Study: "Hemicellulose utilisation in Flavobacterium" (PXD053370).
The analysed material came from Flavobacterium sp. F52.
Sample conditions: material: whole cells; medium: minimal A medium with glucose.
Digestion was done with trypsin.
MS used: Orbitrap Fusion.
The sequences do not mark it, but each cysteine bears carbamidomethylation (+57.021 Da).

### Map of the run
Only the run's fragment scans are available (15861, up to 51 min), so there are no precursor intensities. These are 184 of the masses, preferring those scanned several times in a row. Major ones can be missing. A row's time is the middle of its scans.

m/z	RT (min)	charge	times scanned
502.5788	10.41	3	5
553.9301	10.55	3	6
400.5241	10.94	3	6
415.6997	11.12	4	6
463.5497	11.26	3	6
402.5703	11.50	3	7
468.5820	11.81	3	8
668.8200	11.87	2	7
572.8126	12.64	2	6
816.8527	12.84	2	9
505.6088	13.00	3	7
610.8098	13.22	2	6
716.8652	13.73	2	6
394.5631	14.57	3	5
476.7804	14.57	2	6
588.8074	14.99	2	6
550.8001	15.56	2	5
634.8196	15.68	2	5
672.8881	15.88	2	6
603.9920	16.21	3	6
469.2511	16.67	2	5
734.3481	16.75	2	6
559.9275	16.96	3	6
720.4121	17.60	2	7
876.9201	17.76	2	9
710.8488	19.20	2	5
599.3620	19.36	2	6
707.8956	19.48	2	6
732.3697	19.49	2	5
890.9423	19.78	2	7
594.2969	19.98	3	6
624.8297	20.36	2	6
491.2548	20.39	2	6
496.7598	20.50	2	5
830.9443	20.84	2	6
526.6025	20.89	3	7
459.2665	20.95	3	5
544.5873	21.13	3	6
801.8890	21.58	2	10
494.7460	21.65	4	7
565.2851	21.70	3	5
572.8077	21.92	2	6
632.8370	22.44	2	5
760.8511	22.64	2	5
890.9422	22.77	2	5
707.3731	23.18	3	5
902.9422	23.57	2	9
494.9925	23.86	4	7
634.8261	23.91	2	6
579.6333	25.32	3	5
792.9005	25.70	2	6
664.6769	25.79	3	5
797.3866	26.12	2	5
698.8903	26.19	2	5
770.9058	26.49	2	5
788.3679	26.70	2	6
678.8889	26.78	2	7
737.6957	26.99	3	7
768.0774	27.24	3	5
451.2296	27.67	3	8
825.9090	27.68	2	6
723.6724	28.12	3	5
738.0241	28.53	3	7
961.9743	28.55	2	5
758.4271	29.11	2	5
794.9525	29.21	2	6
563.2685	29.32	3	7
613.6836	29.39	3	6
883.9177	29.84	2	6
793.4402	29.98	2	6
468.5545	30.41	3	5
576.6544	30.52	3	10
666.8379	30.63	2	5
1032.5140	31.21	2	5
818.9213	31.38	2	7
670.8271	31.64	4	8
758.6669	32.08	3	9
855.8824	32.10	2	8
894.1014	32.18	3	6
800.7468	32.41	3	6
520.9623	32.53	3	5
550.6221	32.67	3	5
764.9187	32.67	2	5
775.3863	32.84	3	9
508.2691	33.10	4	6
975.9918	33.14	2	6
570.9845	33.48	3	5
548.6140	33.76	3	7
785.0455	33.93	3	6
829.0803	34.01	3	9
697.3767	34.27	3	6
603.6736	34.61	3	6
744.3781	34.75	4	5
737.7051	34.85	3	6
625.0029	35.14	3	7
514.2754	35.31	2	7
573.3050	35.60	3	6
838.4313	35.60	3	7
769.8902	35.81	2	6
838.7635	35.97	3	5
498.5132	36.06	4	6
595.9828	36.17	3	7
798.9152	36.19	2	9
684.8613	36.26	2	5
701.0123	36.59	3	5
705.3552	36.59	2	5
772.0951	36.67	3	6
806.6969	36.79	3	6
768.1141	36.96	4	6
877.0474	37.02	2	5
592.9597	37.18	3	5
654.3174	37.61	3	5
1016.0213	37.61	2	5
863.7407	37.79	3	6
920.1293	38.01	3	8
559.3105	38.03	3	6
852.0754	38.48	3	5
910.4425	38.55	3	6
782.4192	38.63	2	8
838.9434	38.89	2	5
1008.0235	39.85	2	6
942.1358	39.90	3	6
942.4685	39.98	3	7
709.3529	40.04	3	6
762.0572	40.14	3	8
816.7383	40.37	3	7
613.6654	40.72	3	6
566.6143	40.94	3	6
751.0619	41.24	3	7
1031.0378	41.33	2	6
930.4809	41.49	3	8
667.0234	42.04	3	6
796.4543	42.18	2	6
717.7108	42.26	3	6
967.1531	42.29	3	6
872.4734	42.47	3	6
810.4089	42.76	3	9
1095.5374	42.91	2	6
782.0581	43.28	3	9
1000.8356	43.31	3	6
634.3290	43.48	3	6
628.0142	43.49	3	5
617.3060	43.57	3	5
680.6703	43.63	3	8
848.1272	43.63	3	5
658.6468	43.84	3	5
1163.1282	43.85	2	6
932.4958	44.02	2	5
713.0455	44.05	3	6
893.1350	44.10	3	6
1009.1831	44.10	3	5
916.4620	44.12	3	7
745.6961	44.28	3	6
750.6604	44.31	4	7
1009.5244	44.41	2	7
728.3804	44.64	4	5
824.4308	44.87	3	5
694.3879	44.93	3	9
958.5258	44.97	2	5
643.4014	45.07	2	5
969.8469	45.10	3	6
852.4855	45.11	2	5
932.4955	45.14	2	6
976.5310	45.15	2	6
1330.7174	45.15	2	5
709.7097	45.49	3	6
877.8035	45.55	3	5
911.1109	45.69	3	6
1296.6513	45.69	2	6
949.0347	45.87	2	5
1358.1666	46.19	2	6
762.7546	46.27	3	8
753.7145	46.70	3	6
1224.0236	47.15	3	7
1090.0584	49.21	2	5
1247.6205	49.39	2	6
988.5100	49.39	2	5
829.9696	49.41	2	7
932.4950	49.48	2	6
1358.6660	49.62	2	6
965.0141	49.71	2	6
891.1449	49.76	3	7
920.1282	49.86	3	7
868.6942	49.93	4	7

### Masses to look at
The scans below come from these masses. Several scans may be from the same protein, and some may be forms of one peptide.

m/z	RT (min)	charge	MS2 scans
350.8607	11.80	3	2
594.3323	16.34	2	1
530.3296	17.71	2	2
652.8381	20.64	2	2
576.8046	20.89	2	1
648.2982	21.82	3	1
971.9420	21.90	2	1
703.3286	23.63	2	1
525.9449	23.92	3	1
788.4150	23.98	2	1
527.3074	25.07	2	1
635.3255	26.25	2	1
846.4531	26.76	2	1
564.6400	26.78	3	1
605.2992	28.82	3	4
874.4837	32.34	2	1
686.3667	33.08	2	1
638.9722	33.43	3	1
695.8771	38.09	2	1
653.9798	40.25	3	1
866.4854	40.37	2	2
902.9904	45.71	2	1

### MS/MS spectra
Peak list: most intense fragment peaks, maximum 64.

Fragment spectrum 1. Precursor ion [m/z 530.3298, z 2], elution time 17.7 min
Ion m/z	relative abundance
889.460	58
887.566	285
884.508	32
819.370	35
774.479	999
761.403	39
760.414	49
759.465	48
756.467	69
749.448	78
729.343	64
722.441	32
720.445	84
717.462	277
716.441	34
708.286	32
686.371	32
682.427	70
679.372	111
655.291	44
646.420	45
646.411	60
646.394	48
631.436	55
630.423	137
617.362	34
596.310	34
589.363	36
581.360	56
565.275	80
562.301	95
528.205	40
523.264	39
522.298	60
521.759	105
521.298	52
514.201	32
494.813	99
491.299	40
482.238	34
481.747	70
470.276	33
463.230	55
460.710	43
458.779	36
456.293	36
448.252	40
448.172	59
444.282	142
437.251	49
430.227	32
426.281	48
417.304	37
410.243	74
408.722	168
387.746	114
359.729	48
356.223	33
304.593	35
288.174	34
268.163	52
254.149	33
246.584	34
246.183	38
Interpretation: ATLGSTIIRK [high]
What each peak is:
630.423  y5
717.462  y6 +S
774.479  y7 +G
387.746  y7++
887.566  y8 +L
444.282  y8++
494.813  y9++ +T
430.227  b5
756.467  y7-H2O
268.163  b3-H2O

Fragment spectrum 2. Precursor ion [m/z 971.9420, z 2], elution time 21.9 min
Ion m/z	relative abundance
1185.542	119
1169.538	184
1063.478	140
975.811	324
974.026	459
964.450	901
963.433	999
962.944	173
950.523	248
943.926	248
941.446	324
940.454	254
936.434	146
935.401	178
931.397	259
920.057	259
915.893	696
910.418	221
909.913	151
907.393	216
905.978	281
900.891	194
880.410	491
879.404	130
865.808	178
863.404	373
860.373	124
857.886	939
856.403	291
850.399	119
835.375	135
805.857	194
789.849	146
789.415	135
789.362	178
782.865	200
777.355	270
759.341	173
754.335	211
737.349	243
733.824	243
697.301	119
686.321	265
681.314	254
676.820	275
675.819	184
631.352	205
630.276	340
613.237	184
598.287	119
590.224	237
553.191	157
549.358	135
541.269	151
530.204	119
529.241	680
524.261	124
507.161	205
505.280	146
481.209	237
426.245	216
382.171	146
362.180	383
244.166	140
Interpretation: IDHYTFTGGAHGYQGYR [fairly high]
What each peak is:
686.321  y5
880.410  y7 +HG
789.362  y14++
857.886  y15++ +H
529.241  b4
777.355  b6 +TF
1063.478  b10
759.341  b6-H2O
962.944  precursor-H2O++
963.433  precursor-NH3++

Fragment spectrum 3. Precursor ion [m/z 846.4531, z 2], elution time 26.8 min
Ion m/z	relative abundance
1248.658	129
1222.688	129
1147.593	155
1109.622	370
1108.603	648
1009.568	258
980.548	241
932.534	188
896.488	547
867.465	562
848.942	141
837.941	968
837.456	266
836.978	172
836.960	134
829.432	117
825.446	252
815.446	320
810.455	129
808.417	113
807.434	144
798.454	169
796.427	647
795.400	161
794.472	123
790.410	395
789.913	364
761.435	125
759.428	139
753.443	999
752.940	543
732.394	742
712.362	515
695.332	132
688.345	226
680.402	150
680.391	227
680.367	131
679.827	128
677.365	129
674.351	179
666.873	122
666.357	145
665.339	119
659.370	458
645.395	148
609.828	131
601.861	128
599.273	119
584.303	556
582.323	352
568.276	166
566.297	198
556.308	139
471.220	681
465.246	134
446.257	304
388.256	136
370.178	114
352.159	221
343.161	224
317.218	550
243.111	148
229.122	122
Interpretation: LDNQIQIAHNVEIGK [high]
What each peak is:
317.218  y3 +IGK
446.257  y4 +E
659.370  y6 +NV
796.427  y7 +H
867.465  y8 +A
980.548  y9 +I
1108.603  y10 +Q
732.394  y13++ +NQI
789.913  y14++ +D
229.122  b2 +LD
343.161  b3 +N
471.220  b4 +Q
584.303  b5 +I
712.362  b6 +Q
825.446  b7 +I
896.488  b8 +A
1147.593  b10 +HN
688.345  b12++ +VE
666.873  y12-NH3++
566.297  b5-H2O
695.332  b6-NH3
807.434  b7-H2O
808.417  b7-NH3
679.827  b12-NH3++
556.308  a5
837.456  precursor-H2O++
837.941  precursor-NH3++
790.410  y14++ isotope

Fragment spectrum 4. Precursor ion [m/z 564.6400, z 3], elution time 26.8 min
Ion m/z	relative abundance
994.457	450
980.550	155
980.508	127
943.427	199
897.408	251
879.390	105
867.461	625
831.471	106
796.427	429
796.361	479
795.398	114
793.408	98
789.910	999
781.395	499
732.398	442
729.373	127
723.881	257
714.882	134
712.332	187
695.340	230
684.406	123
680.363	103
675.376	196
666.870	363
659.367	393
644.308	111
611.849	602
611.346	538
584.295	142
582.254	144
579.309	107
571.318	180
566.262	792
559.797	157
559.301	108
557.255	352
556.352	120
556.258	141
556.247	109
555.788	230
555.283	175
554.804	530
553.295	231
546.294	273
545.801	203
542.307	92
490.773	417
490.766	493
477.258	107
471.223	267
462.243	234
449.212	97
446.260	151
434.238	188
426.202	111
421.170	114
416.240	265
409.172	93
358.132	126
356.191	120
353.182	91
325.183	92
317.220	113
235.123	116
The same neutral mass as scan 3, in a different charge state and at about the same time. Shared peaks include scan 3's y3, y4, y6, y7, y8, y9, y13++ and y14++.
Interpretation: LDNQIQIAHNVEIGK [high]
What each peak is:
317.220  y3 +IGK
446.260  y4 +E
659.367  y6 +NV
796.427  y7 +H
867.461  y8 +A
434.238  y8++
980.550  y9 +I
490.773  y9++
554.804  y10++ +Q
611.346  y11++ +I
675.376  y12++ +Q
732.398  y13++ +N
789.910  y14++ +D
471.223  b4
584.295  b5 +I
545.801  y10-H2O++
546.294  y10-NH3++
666.870  y12-NH3++
723.881  y13-NH3++
781.395  y14-NH3++
695.340  b6-NH3
356.191  internal-NQI
358.132  internal-DNQ
611.849  y11++ isotope

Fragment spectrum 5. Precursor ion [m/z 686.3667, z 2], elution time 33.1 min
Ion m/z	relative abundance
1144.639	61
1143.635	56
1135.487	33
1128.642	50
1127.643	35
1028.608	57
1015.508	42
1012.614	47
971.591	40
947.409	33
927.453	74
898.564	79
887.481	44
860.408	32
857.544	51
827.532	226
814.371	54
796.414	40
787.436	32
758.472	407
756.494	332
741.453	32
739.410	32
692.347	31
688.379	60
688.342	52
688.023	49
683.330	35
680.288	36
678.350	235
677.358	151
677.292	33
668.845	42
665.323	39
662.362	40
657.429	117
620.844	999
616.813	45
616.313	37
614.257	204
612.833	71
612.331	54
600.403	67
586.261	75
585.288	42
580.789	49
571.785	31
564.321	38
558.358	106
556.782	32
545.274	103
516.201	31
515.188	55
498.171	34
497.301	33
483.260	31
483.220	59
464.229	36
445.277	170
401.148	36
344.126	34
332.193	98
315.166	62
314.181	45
Interpretation: MPDGNVTVILQGK [high]
What each peak is:
332.193  y3 +QGK
445.277  y4 +L
558.358  y5 +I
657.429  y6 +V
758.472  y7 +T
857.544  y8 +V
971.591  y9 +N
1028.608  y10 +G
1143.635  y11 +D
620.844  y12++ +P
344.126  b3 +MPD
401.148  b4 +G
515.188  b5 +N
614.257  b6 +V
814.371  b8 +TV
927.453  b9 +I
314.181  y3-H2O
315.166  y3-NH3
741.453  y7-NH3
612.331  y12-NH3++
498.171  b5-NH3
586.261  a6
677.358  precursor-H2O++
483.220  internal-PDGNV
612.833  y12-NH3++ isotope
1144.639  y11 isotope

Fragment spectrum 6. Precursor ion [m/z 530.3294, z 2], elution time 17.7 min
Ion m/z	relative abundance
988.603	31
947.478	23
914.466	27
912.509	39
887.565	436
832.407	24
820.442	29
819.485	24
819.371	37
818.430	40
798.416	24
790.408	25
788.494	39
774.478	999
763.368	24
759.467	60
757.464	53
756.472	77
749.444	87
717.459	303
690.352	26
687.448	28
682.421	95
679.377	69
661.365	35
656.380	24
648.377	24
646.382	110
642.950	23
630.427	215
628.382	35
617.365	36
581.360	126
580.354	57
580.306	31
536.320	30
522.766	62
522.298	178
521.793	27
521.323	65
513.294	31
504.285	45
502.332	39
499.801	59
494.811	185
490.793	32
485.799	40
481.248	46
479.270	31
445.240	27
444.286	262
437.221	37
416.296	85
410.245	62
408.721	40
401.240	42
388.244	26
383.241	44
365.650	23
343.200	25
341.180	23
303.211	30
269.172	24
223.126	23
Same precursor as scan 1 and at about the same time. Shared peaks include that scan's y5, y6, y7, y8, y8++ and y9++.
Interpretation: ATLGSTIIRK [high]
What each peak is:
303.211  y2 +RK
416.296  y3 +I
630.427  y5 +TI
717.459  y6 +S
774.478  y7 +G
887.565  y8 +L
444.286  y8++
988.603  y9 +T
494.811  y9++
343.200  b4
756.472  y7-H2O
757.464  y7-NH3
485.799  y9-H2O++
521.323  precursor-H2O++

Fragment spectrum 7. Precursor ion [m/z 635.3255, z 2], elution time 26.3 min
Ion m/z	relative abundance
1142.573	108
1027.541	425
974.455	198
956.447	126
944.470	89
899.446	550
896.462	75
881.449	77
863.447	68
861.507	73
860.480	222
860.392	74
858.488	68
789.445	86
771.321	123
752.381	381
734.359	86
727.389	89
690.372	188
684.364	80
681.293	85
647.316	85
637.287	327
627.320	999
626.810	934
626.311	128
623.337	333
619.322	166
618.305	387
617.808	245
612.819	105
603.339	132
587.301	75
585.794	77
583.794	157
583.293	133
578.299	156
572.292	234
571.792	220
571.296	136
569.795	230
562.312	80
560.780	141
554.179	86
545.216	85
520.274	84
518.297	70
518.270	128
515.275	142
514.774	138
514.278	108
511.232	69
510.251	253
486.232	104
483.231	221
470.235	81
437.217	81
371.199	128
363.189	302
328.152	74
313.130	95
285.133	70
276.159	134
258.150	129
Interpretation: NQKFELFSEK [high]
What each peak is:
276.159  y2 +EK
363.189  y3 +S
510.251  y4 +F
623.337  y5 +L
752.381  y6 +E
899.446  y7 +F
1027.541  y8 +K
514.278  y8++
578.299  y9++ +Q
371.199  b3 +NQK
518.270  b4 +F
647.316  b5 +E
258.150  y2-H2O
734.359  y6-H2O
881.449  y7-H2O
569.795  y9-NH3++
626.311  precursor-H2O++
626.810  precursor-NH3++
518.297  internal-KFEL

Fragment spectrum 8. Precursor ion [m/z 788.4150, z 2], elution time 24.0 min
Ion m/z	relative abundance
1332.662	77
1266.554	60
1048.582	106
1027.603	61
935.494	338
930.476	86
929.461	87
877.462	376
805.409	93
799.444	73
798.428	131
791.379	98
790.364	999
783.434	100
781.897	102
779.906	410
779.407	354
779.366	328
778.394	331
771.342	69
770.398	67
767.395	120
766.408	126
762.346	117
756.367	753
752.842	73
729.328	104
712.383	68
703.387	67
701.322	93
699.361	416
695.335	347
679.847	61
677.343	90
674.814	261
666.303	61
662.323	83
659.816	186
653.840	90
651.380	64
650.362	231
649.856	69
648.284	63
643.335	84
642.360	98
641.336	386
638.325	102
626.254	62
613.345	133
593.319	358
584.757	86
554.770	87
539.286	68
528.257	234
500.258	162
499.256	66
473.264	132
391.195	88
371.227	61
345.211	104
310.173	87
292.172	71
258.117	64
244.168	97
Interpretation: YNIHLHVPEGATPK [high]
What each peak is:
244.168  y2 +PK
345.211  y3 +T
473.264  y5 +GA
699.361  y7 +PE
798.428  y8 +V
935.494  y9 +H
1048.582  y10 +L
593.319  y11++ +H
649.856  y12++ +I
391.195  b3 +YNI
528.257  b4 +H
641.336  b5 +L
778.394  b6 +H
877.462  b7 +V
1332.662  b12
500.258  a4
613.345  a5
779.407  precursor-H2O++
779.906  precursor-NH3++

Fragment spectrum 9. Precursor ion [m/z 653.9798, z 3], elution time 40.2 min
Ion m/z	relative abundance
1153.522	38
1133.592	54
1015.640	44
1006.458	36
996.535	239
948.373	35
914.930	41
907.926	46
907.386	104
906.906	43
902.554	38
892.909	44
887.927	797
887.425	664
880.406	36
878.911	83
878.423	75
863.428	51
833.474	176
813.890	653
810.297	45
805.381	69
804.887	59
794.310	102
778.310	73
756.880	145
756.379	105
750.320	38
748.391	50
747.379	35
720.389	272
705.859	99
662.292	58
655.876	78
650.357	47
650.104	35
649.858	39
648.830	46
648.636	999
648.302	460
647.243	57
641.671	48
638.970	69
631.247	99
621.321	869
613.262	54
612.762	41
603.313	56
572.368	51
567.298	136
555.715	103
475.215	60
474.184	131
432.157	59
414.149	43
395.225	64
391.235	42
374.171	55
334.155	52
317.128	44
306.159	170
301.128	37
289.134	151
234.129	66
Interpretation: WFDTNYHYIVPEFTK [high]
What each peak is:
395.225  y3 +FTK
621.321  y5 +PE
720.389  y6 +V
833.474  y7 +I
996.535  y8 +Y
1133.592  y9 +H
567.298  y9++
648.830  y10++ +Y
705.859  y11++ +N
756.379  y12++ +T
813.890  y13++ +D
887.425  y14++ +F
334.155  b2 +WF
603.313  y5-H2O
747.379  y12-H2O++
804.887  y13-H2O++
805.381  y13-NH3++
878.423  y14-H2O++
878.911  y14-NH3++
647.243  b5-NH3
810.297  b6-NH3
474.184  b7-NH3++
555.715  b8-NH3++
306.159  a2
648.302  precursor-NH3+++
301.128  internal-YH
374.171  internal-PEF
475.215  internal-PEFT
648.636  precursor-NH3+++ isotope
756.880  y12++ isotope
887.927  y14++ isotope

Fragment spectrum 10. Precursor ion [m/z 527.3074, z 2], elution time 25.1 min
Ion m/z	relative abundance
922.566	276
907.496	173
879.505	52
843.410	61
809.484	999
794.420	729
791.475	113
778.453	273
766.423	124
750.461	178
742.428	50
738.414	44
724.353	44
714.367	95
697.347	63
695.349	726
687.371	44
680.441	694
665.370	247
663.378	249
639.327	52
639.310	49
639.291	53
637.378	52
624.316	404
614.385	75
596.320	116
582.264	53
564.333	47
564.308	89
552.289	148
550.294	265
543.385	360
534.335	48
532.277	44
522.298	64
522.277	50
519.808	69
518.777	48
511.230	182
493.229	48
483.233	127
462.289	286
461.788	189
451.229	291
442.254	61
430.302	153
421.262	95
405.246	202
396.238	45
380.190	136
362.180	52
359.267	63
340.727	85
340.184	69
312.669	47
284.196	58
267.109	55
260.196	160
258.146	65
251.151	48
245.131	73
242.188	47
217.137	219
Interpretation: MIEHLAVLK [high]
What each peak is:
260.196  y2 +LK
359.267  y3 +V
430.302  y4 +A
543.385  y5 +L
680.441  y6 +H
340.727  y6++
809.484  y7 +E
405.246  y7++
922.566  y8 +I
461.788  y8++
245.131  b2 +MI
511.230  b4 +EH
624.316  b5 +L
695.349  b6 +A
794.420  b7 +V
907.496  b8 +L
791.475  y7-H2O
396.238  y7-H2O++
217.137  a2
483.233  a4
596.320  a5
766.423  a7
879.505  a8
251.151  internal-HL
267.109  internal-EH
284.196  internal-LAV
362.180  internal-IEH-H2O
380.190  internal-IEH
451.229  internal-EHLA

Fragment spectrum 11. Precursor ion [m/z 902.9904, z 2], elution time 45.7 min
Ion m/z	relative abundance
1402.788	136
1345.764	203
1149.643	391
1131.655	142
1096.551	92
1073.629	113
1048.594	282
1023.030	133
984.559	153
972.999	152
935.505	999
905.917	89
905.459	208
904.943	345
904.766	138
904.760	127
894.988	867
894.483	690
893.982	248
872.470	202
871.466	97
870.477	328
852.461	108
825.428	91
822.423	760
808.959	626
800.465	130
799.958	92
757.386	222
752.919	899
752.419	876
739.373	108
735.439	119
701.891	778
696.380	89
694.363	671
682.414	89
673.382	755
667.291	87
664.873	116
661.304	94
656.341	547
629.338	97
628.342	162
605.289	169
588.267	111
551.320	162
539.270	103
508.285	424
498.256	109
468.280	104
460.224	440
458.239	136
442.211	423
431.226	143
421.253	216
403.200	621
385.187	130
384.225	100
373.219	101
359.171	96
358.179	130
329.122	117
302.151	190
Interpretation: GMLTGPVTILQWSFVR [high]
What each peak is:
421.253  y3 +FVR
508.285  y4 +S
694.363  y5 +W
822.423  y6 +Q
935.505  y7 +L
1048.594  y8 +I
1149.643  y9 +T
1345.764  y11 +PV
673.382  y11++
1402.788  y12 +G
701.891  y12++
752.419  y13++ +T
808.959  y14++ +L
302.151  b3 +GML
403.200  b4 +T
460.224  b5 +G
656.341  b7 +PV
757.386  b8 +T
870.477  b9 +I
664.873  y11-NH3++
799.958  y14-H2O++
385.187  b4-H2O
442.211  b5-H2O
539.270  b6-H2O
739.373  b8-H2O
852.461  b9-H2O
628.342  a7
893.982  precursor-H2O++
894.483  precursor-NH3++
752.919  y13++ isotope
800.465  y14-H2O++ isotope
894.988  precursor-NH3++ isotope

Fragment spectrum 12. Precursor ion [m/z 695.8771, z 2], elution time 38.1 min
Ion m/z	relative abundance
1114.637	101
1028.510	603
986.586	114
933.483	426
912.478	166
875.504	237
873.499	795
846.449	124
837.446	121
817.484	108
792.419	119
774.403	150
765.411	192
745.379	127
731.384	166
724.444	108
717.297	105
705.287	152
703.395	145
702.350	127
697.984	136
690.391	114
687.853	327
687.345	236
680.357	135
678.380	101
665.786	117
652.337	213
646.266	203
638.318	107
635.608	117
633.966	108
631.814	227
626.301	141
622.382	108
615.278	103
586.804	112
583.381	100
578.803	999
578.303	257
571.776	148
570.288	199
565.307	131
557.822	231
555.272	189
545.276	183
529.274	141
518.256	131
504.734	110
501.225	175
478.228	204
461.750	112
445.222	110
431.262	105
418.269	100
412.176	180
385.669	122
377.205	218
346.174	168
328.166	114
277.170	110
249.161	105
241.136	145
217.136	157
Interpretation: FEQLGLNESLLK [fairly high]
What each peak is:
703.395  y6
873.499  y8 +GL
986.586  y9 +L
1114.637  y10 +Q
557.822  y10++
518.256  b4
501.225  b4-NH3

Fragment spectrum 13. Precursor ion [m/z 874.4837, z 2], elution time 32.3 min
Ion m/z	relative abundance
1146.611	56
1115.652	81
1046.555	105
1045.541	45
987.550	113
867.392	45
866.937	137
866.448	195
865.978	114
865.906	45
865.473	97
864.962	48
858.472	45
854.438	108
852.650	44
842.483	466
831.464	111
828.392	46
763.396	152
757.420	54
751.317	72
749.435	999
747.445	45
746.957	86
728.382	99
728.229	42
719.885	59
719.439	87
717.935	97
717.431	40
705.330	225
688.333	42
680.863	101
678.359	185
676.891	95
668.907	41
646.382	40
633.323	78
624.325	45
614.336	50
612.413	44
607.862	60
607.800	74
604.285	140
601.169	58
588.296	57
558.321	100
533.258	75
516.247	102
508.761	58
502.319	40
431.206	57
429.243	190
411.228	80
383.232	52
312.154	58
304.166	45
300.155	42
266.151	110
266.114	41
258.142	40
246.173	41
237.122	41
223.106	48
Interpretation: SYPSVVKPM(+15.99)LQLIEK [fairly high]
What each peak is:
502.319  y4
987.550  y8
1115.652  y9 +K
558.321  y9++
607.862  y10++ +V
749.435  y13++ +PSV
633.323  b6
858.472  b8 +KP
258.142  y2-H2O
516.247  b5-H2O
223.106  a2
842.483  precursor-CH4SO++
865.473  precursor-H2O++
865.978  precursor-NH3++

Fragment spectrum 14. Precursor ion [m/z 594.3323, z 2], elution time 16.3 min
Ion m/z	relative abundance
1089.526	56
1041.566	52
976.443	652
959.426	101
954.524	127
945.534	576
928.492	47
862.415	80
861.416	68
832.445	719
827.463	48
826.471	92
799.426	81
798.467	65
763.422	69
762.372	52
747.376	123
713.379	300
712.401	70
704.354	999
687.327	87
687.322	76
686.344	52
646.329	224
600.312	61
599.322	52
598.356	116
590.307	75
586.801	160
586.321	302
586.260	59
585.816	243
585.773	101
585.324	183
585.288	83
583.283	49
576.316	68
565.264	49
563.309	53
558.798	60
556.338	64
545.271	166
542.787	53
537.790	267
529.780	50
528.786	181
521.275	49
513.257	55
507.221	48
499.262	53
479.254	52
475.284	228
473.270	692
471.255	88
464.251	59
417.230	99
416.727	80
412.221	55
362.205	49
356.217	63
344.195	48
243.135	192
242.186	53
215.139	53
Interpretation: LELKNDIQSK [high]
What each peak is:
362.205  y3 +QSK
475.284  y4 +I
590.307  y5 +D
704.354  y6 +N
832.445  y7 +K
416.727  y7++
945.534  y8 +L
473.270  y8++
537.790  y9++ +E
243.135  b2 +LE
356.217  b3 +L
598.356  b5 +KN
713.379  b6 +D
826.471  b7 +I
954.524  b8 +Q
1041.566  b9 +S
521.275  b9++
344.195  y3-H2O
686.344  y6-H2O
687.327  y6-NH3
928.492  y8-NH3
528.786  y9-H2O++
215.139  a2
798.467  a7
585.324  precursor-H2O++
585.816  precursor-NH3++
242.186  internal-LK
471.255  internal-LKND
586.321  precursor-NH3++ isotope
Further peaks fit a co-eluting peptide: VLDNTFSAGHK (2+, m/z 594.80): y5 499.262, y6 646.329, y7 747.376, y8 861.416, y9 976.443, y10 1089.526

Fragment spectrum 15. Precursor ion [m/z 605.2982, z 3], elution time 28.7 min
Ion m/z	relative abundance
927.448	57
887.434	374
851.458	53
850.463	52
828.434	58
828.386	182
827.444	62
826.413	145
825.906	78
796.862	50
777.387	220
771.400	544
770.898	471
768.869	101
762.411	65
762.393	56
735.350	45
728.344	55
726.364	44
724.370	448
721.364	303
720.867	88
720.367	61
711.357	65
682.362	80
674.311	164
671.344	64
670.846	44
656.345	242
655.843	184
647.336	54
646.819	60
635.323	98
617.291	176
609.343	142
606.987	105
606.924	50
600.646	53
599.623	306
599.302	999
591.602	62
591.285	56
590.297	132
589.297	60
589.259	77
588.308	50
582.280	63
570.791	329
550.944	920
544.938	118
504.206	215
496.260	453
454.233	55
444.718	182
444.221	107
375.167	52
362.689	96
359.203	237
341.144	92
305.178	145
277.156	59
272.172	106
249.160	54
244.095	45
Interpretation: YPNEIGPGVYDIHSPR [high]
What each peak is:
272.172  y2 +PR
359.203  y3 +S
496.260  y4 +H
609.343  y5 +I
305.178  y5++
724.370  y6 +D
362.689  y6++
887.434  y7 +Y
444.221  y7++
570.791  y10++ +PGV
599.302  y11++ +G
655.843  y12++ +I
720.367  y13++ +E
777.387  y14++ +N
825.906  y15++ +P
550.944  y15+++
375.167  b3 +YPN
504.206  b4 +E
617.291  b5 +I
674.311  b6 +G
828.386  b8 +PG
927.448  b9 +V
728.344  b13++
590.297  y11-H2O++
647.336  y12-NH3++
711.357  y13-H2O++
768.869  y14-NH3++
589.297  a5
599.623  precursor-NH3+++
341.144  internal-PNE
656.345  y12++ isotope
720.867  y13++ isotope
826.413  y15++ isotope

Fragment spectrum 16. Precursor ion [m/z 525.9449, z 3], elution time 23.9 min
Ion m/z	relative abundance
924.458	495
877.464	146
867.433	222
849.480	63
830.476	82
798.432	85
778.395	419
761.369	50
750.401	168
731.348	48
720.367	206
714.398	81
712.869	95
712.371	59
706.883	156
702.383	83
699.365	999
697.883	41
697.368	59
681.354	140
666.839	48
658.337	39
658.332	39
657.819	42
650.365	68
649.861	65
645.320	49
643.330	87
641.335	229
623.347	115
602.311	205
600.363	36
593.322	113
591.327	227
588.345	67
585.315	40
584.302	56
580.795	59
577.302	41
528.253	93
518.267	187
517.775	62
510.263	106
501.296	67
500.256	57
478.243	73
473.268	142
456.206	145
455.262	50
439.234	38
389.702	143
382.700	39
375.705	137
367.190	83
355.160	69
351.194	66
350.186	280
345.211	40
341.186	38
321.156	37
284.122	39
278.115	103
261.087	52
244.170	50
The same neutral mass as scan 8, in a different charge state and at about the same time. The peaks in common include that scan's b6, b7, y3, y5, y7, y8, y11++ and y12++.
Interpretation: YNIHLHVPEGATPK [high]
What each peak is:
345.211  y3 +TPK
473.268  y5 +GA
602.311  y6 +E
699.365  y7 +P
350.186  y7++
798.432  y8 +V
593.322  y11++ +HLH
649.861  y12++ +I
706.883  y13++ +N
278.115  b2 +YN
528.253  b4 +IH
641.335  b5 +L
778.395  b6 +H
389.702  b6++
877.464  b7 +V
439.234  b7++
580.795  b10++ +PEG
666.839  b12++ +AT
455.262  y5-H2O
584.302  y6-H2O
681.354  y7-H2O
341.186  y7-H2O++
697.883  y13-H2O++
261.087  b2-NH3
761.369  b6-NH3
500.256  a4
750.401  a6
284.122  internal-PEG
355.160  internal-PEGA
456.206  internal-PEGAT
650.365  y12++ isotope
Further peaks fit a co-eluting peptide: KGFELAMTR (2+, m/z 526.78): y4 478.243, y5 591.327, y6 720.367, y7 867.433, y8 924.458

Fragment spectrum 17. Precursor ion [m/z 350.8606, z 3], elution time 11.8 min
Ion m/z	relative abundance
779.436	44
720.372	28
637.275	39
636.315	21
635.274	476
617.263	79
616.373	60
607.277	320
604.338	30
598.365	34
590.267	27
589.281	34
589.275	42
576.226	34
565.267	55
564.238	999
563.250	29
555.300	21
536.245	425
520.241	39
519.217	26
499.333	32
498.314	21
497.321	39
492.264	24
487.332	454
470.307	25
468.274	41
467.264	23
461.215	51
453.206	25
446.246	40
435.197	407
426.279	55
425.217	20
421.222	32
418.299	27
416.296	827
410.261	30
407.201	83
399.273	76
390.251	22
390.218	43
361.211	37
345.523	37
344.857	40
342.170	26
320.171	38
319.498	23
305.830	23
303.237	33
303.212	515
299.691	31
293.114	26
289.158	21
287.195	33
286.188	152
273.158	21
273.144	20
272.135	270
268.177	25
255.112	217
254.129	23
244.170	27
Interpretation: DRYEALKR [high]
What each peak is:
303.212  y2 +KR
416.296  y3 +L
487.332  y4 +A
244.170  y4++
616.373  y5 +E
779.436  y6 +Y
390.218  y6++
468.274  y7++ +R
272.135  b2 +DR
435.197  b3 +Y
564.238  b4 +E
635.274  b5 +A
286.188  y2-NH3
399.273  y3-NH3
470.307  y4-NH3
598.365  y5-H2O
617.263  b5-H2O
407.201  a3
536.245  a4
607.277  a5
344.857  precursor-H2O+++
293.114  internal-YE
320.171  internal-RY

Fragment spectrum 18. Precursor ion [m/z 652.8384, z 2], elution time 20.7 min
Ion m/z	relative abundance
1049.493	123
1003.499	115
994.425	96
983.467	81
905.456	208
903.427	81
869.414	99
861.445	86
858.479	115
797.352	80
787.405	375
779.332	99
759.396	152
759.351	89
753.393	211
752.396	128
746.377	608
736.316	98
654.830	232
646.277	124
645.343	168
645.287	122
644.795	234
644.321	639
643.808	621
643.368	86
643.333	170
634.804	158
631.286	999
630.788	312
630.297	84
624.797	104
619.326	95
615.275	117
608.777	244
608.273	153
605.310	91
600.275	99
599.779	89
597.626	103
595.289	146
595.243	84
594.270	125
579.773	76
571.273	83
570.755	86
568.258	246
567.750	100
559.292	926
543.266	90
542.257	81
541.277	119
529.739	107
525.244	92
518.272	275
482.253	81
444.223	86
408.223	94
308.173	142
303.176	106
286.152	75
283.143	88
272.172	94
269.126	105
Interpretation: VRFDLDQQQR [fairly high]
What each peak is:
303.176  y2 +QR
559.292  y4 +QQ
787.405  y6 +LD
1049.493  y8 +FD
525.244  y8++
518.272  b4
746.377  b6 +LD
286.152  y2-NH3
541.277  y4-H2O
542.257  y4-NH3
644.321  precursor-NH3++

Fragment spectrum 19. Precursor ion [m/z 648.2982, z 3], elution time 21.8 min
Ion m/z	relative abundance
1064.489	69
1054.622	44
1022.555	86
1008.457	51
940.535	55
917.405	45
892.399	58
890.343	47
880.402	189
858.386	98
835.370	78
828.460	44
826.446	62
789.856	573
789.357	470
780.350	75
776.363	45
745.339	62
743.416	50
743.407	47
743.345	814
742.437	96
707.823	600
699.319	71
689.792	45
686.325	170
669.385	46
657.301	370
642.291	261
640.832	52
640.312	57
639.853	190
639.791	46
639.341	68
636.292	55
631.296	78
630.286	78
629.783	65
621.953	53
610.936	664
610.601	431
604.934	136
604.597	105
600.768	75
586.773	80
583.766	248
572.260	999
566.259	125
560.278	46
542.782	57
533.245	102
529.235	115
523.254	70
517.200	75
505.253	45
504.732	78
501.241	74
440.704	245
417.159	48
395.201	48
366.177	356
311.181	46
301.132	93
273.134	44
The same neutral mass as scan 2, at another charge and at about the same time. Shared peaks include scan 2's b4, y5, y7 and y14++.
Interpretation: IDHYTFTGGAHGYQGYR [high]
What each peak is:
395.201  y3 +GYR
523.254  y4 +Q
686.325  y5 +Y
743.345  y6 +G
880.402  y7 +H
440.704  y7++
1008.457  y9 +GA
504.732  y9++
533.245  y10++ +G
583.766  y11++ +T
657.301  y12++ +F
707.823  y13++ +T
789.357  y14++ +Y
572.260  y15+++ +H
610.601  y16+++ +D
366.177  b3 +IDH
529.235  b4 +Y
630.286  b5 +T
600.768  b11++
505.253  y4-H2O
699.319  y13-NH3++
780.350  y14-H2O++
917.405  b8-H2O
501.241  a4
642.291  precursor-H2O+++
517.200  internal-DHYT
610.936  y16+++ isotope
789.856  y14++ isotope

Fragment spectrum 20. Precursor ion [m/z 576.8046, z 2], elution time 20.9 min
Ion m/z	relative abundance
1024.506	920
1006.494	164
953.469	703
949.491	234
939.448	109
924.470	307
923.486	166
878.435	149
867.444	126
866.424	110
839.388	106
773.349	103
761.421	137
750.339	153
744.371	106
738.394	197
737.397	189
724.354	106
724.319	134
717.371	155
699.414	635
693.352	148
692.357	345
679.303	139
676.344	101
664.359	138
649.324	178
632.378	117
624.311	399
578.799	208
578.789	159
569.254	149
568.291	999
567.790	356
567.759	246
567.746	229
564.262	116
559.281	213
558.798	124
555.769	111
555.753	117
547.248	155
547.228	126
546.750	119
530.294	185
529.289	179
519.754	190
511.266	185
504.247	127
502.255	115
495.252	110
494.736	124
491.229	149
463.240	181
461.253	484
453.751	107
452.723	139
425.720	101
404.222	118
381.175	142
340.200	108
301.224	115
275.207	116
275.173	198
Interpretation: KASELYWAGK [high]
What each peak is:
275.173  y3 +AGK
461.253  y4 +W
624.311  y5 +Y
737.397  y6 +L
953.469  y8 +SE
1024.506  y9 +A
529.289  b5
692.357  b6 +Y
878.435  b7 +W
1006.494  b9 +AG
504.247  y9-NH3++
664.359  a6
567.790  precursor-H2O++
568.291  precursor-NH3++

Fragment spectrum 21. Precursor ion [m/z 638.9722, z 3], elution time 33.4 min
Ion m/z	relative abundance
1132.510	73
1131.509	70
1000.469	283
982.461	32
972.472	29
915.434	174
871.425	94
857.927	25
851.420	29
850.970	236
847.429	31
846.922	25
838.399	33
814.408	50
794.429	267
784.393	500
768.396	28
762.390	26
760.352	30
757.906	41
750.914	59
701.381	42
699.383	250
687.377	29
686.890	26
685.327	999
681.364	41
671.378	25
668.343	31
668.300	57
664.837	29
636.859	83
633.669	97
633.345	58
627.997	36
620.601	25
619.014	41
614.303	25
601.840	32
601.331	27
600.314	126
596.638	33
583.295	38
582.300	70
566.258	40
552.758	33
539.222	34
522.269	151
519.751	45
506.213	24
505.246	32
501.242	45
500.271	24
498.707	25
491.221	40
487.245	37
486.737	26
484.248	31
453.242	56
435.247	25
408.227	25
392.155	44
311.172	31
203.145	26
Interpretation: ITHTFVN(+0.98)GEMVYNNFK [high]
What each peak is:
408.227  y3 +NFK
522.269  y4 +N
685.327  y5 +Y
784.393  y6 +V
915.434  y7 +M
453.242  b4
600.314  b5 +F
699.383  b6 +V
814.408  b7 +N(+0.98)
871.425  b8 +G
1000.469  b9 +E
1131.509  b10 +M
566.258  b10++
505.246  y4-NH3
668.300  y5-NH3
582.300  b5-H2O
681.364  b6-H2O
982.461  b9-H2O
972.472  a9
392.155  internal-YNN
491.221  internal-VYNN
539.222  internal-YNNF
1132.510  b10 isotope

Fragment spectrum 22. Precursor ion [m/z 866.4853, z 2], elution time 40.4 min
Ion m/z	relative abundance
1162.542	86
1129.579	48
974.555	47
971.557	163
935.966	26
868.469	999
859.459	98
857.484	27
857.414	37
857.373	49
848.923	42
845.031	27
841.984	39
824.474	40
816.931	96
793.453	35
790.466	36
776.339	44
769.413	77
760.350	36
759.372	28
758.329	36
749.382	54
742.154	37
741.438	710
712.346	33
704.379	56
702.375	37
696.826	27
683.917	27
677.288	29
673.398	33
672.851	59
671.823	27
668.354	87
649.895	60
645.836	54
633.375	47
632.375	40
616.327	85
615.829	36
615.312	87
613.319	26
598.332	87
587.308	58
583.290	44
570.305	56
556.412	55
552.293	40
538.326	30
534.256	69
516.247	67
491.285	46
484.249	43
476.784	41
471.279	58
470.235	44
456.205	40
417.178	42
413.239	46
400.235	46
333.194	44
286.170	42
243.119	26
Interpretation: SYPSVVKPMLQLIEK [fairly high]
What each peak is:
971.557  y8
741.438  y13++
534.256  b5
615.829  b11++
683.917  y12-H2O++
417.178  b4-H2O
516.247  b5-H2O
615.312  b6-H2O
857.484  precursor-H2O++

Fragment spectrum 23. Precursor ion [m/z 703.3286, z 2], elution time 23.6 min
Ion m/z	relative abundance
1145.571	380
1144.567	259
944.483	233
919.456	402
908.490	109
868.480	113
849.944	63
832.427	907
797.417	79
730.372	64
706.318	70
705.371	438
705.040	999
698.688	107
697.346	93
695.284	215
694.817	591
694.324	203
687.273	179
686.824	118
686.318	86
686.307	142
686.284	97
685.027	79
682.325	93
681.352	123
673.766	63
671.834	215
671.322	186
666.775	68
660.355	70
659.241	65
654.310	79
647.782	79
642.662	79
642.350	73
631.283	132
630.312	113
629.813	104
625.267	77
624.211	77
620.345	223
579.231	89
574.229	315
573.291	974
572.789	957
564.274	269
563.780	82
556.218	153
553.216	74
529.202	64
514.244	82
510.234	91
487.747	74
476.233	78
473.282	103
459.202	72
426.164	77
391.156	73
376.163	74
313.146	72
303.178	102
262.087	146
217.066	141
Interpretation: M(+15.99)NPQSPDFGIQR [high]
What each peak is:
303.178  y2 +QR
473.282  y4 +GI
620.345  y5 +F
832.427  y7 +PD
919.456  y8 +S
1144.567  y10 +PQ
572.789  y10++
629.813  y11++ +N
262.087  b2 +M(+15.99)N
574.229  b5 +PQS
563.780  y10-H2O++
564.274  y10-NH3++
556.218  b5-H2O
694.324  precursor-H2O++
694.817  precursor-NH3++
573.291  y10++ isotope
630.312  y11++ isotope

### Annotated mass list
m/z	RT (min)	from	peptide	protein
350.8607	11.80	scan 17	DRYEALKR	RNA helicase (A0A444VUI3)
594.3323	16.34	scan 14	LELKNDIQSK	lon
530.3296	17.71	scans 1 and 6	ATLGSTIIRK	a variant or close relative of lpxD
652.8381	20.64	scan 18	VRFDLDQQQR	lon
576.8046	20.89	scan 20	KASELYWAGK	metE
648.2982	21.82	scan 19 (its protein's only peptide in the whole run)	IDHYTFTGGAHGYQGYR	DUF3298 domain containing protein (A0A444W0J3) (rests on one peptide)
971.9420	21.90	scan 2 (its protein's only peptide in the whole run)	IDHYTFTGGAHGYQGYR	DUF3298 domain containing protein (A0A444W0J3) (rests on one peptide)
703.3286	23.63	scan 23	M(+15.99)NPQSPDFGIQR	lon
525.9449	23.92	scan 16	YNIHLHVPEGATPK	lon
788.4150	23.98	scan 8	YNIHLHVPEGATPK	lon
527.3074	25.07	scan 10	MIEHLAVLK	lon
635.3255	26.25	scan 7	NQKFELFSEK	metE
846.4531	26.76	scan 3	LDNQIQIAHNVEIGK	lpxD
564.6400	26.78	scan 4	LDNQIQIAHNVEIGK	lpxD
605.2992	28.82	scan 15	YPNEIGPGVYDIHSPR	metE
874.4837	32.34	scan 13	SYPSVVKPM(+15.99)LQLIEK	-
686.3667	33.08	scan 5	MPDGNVTVILQGK	lon
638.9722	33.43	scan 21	ITHTFVN(+0.98)GEMVYNNFK	-
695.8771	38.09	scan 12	FEQLGLNESLLK	RNA helicase (A0A444VUI3)
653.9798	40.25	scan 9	WFDTNYHYIVPEFTK	metE
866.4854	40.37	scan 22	SYPSVVKPMLQLIEK	-
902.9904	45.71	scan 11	GMLTGPVTILQWSFVR	metE

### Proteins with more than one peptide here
- Scans 1, 3, 4 and 6: 2 peptides of UDP-3-O-acylglucosamine N-acyltransferase (lpxD, A0A444VYJ1, Flavobacterium anhuiense) or of its close relatives.
- Scans 5, 8, 10, 14, 16, 18 and 23: 6 peptides of Lon protease (lon, A0ABY0LMJ4, Flavobacterium anhuiense). These scans cover residues 116-128, 242-261, 315-326, 368-376 and 696-709 of its 817 residues.
- Scans 7, 9, 11, 15 and 20: 5 peptides of 5-methyltetrahydropteroyltriglutamate--homocysteine methyltransferase (metE, A0A444W3I8, Flavobacterium anhuiense). These scans cover residues 19-28, 117-141, 564-579 and 696-711 of its 773 residues.
- Scans 12 and 17: 2 peptides of RNA helicase (NU08_3652, A0A444VUI3, Flavobacterium anhuiense). These scans cover residues 4-15 and 228-235 of its 638 residues.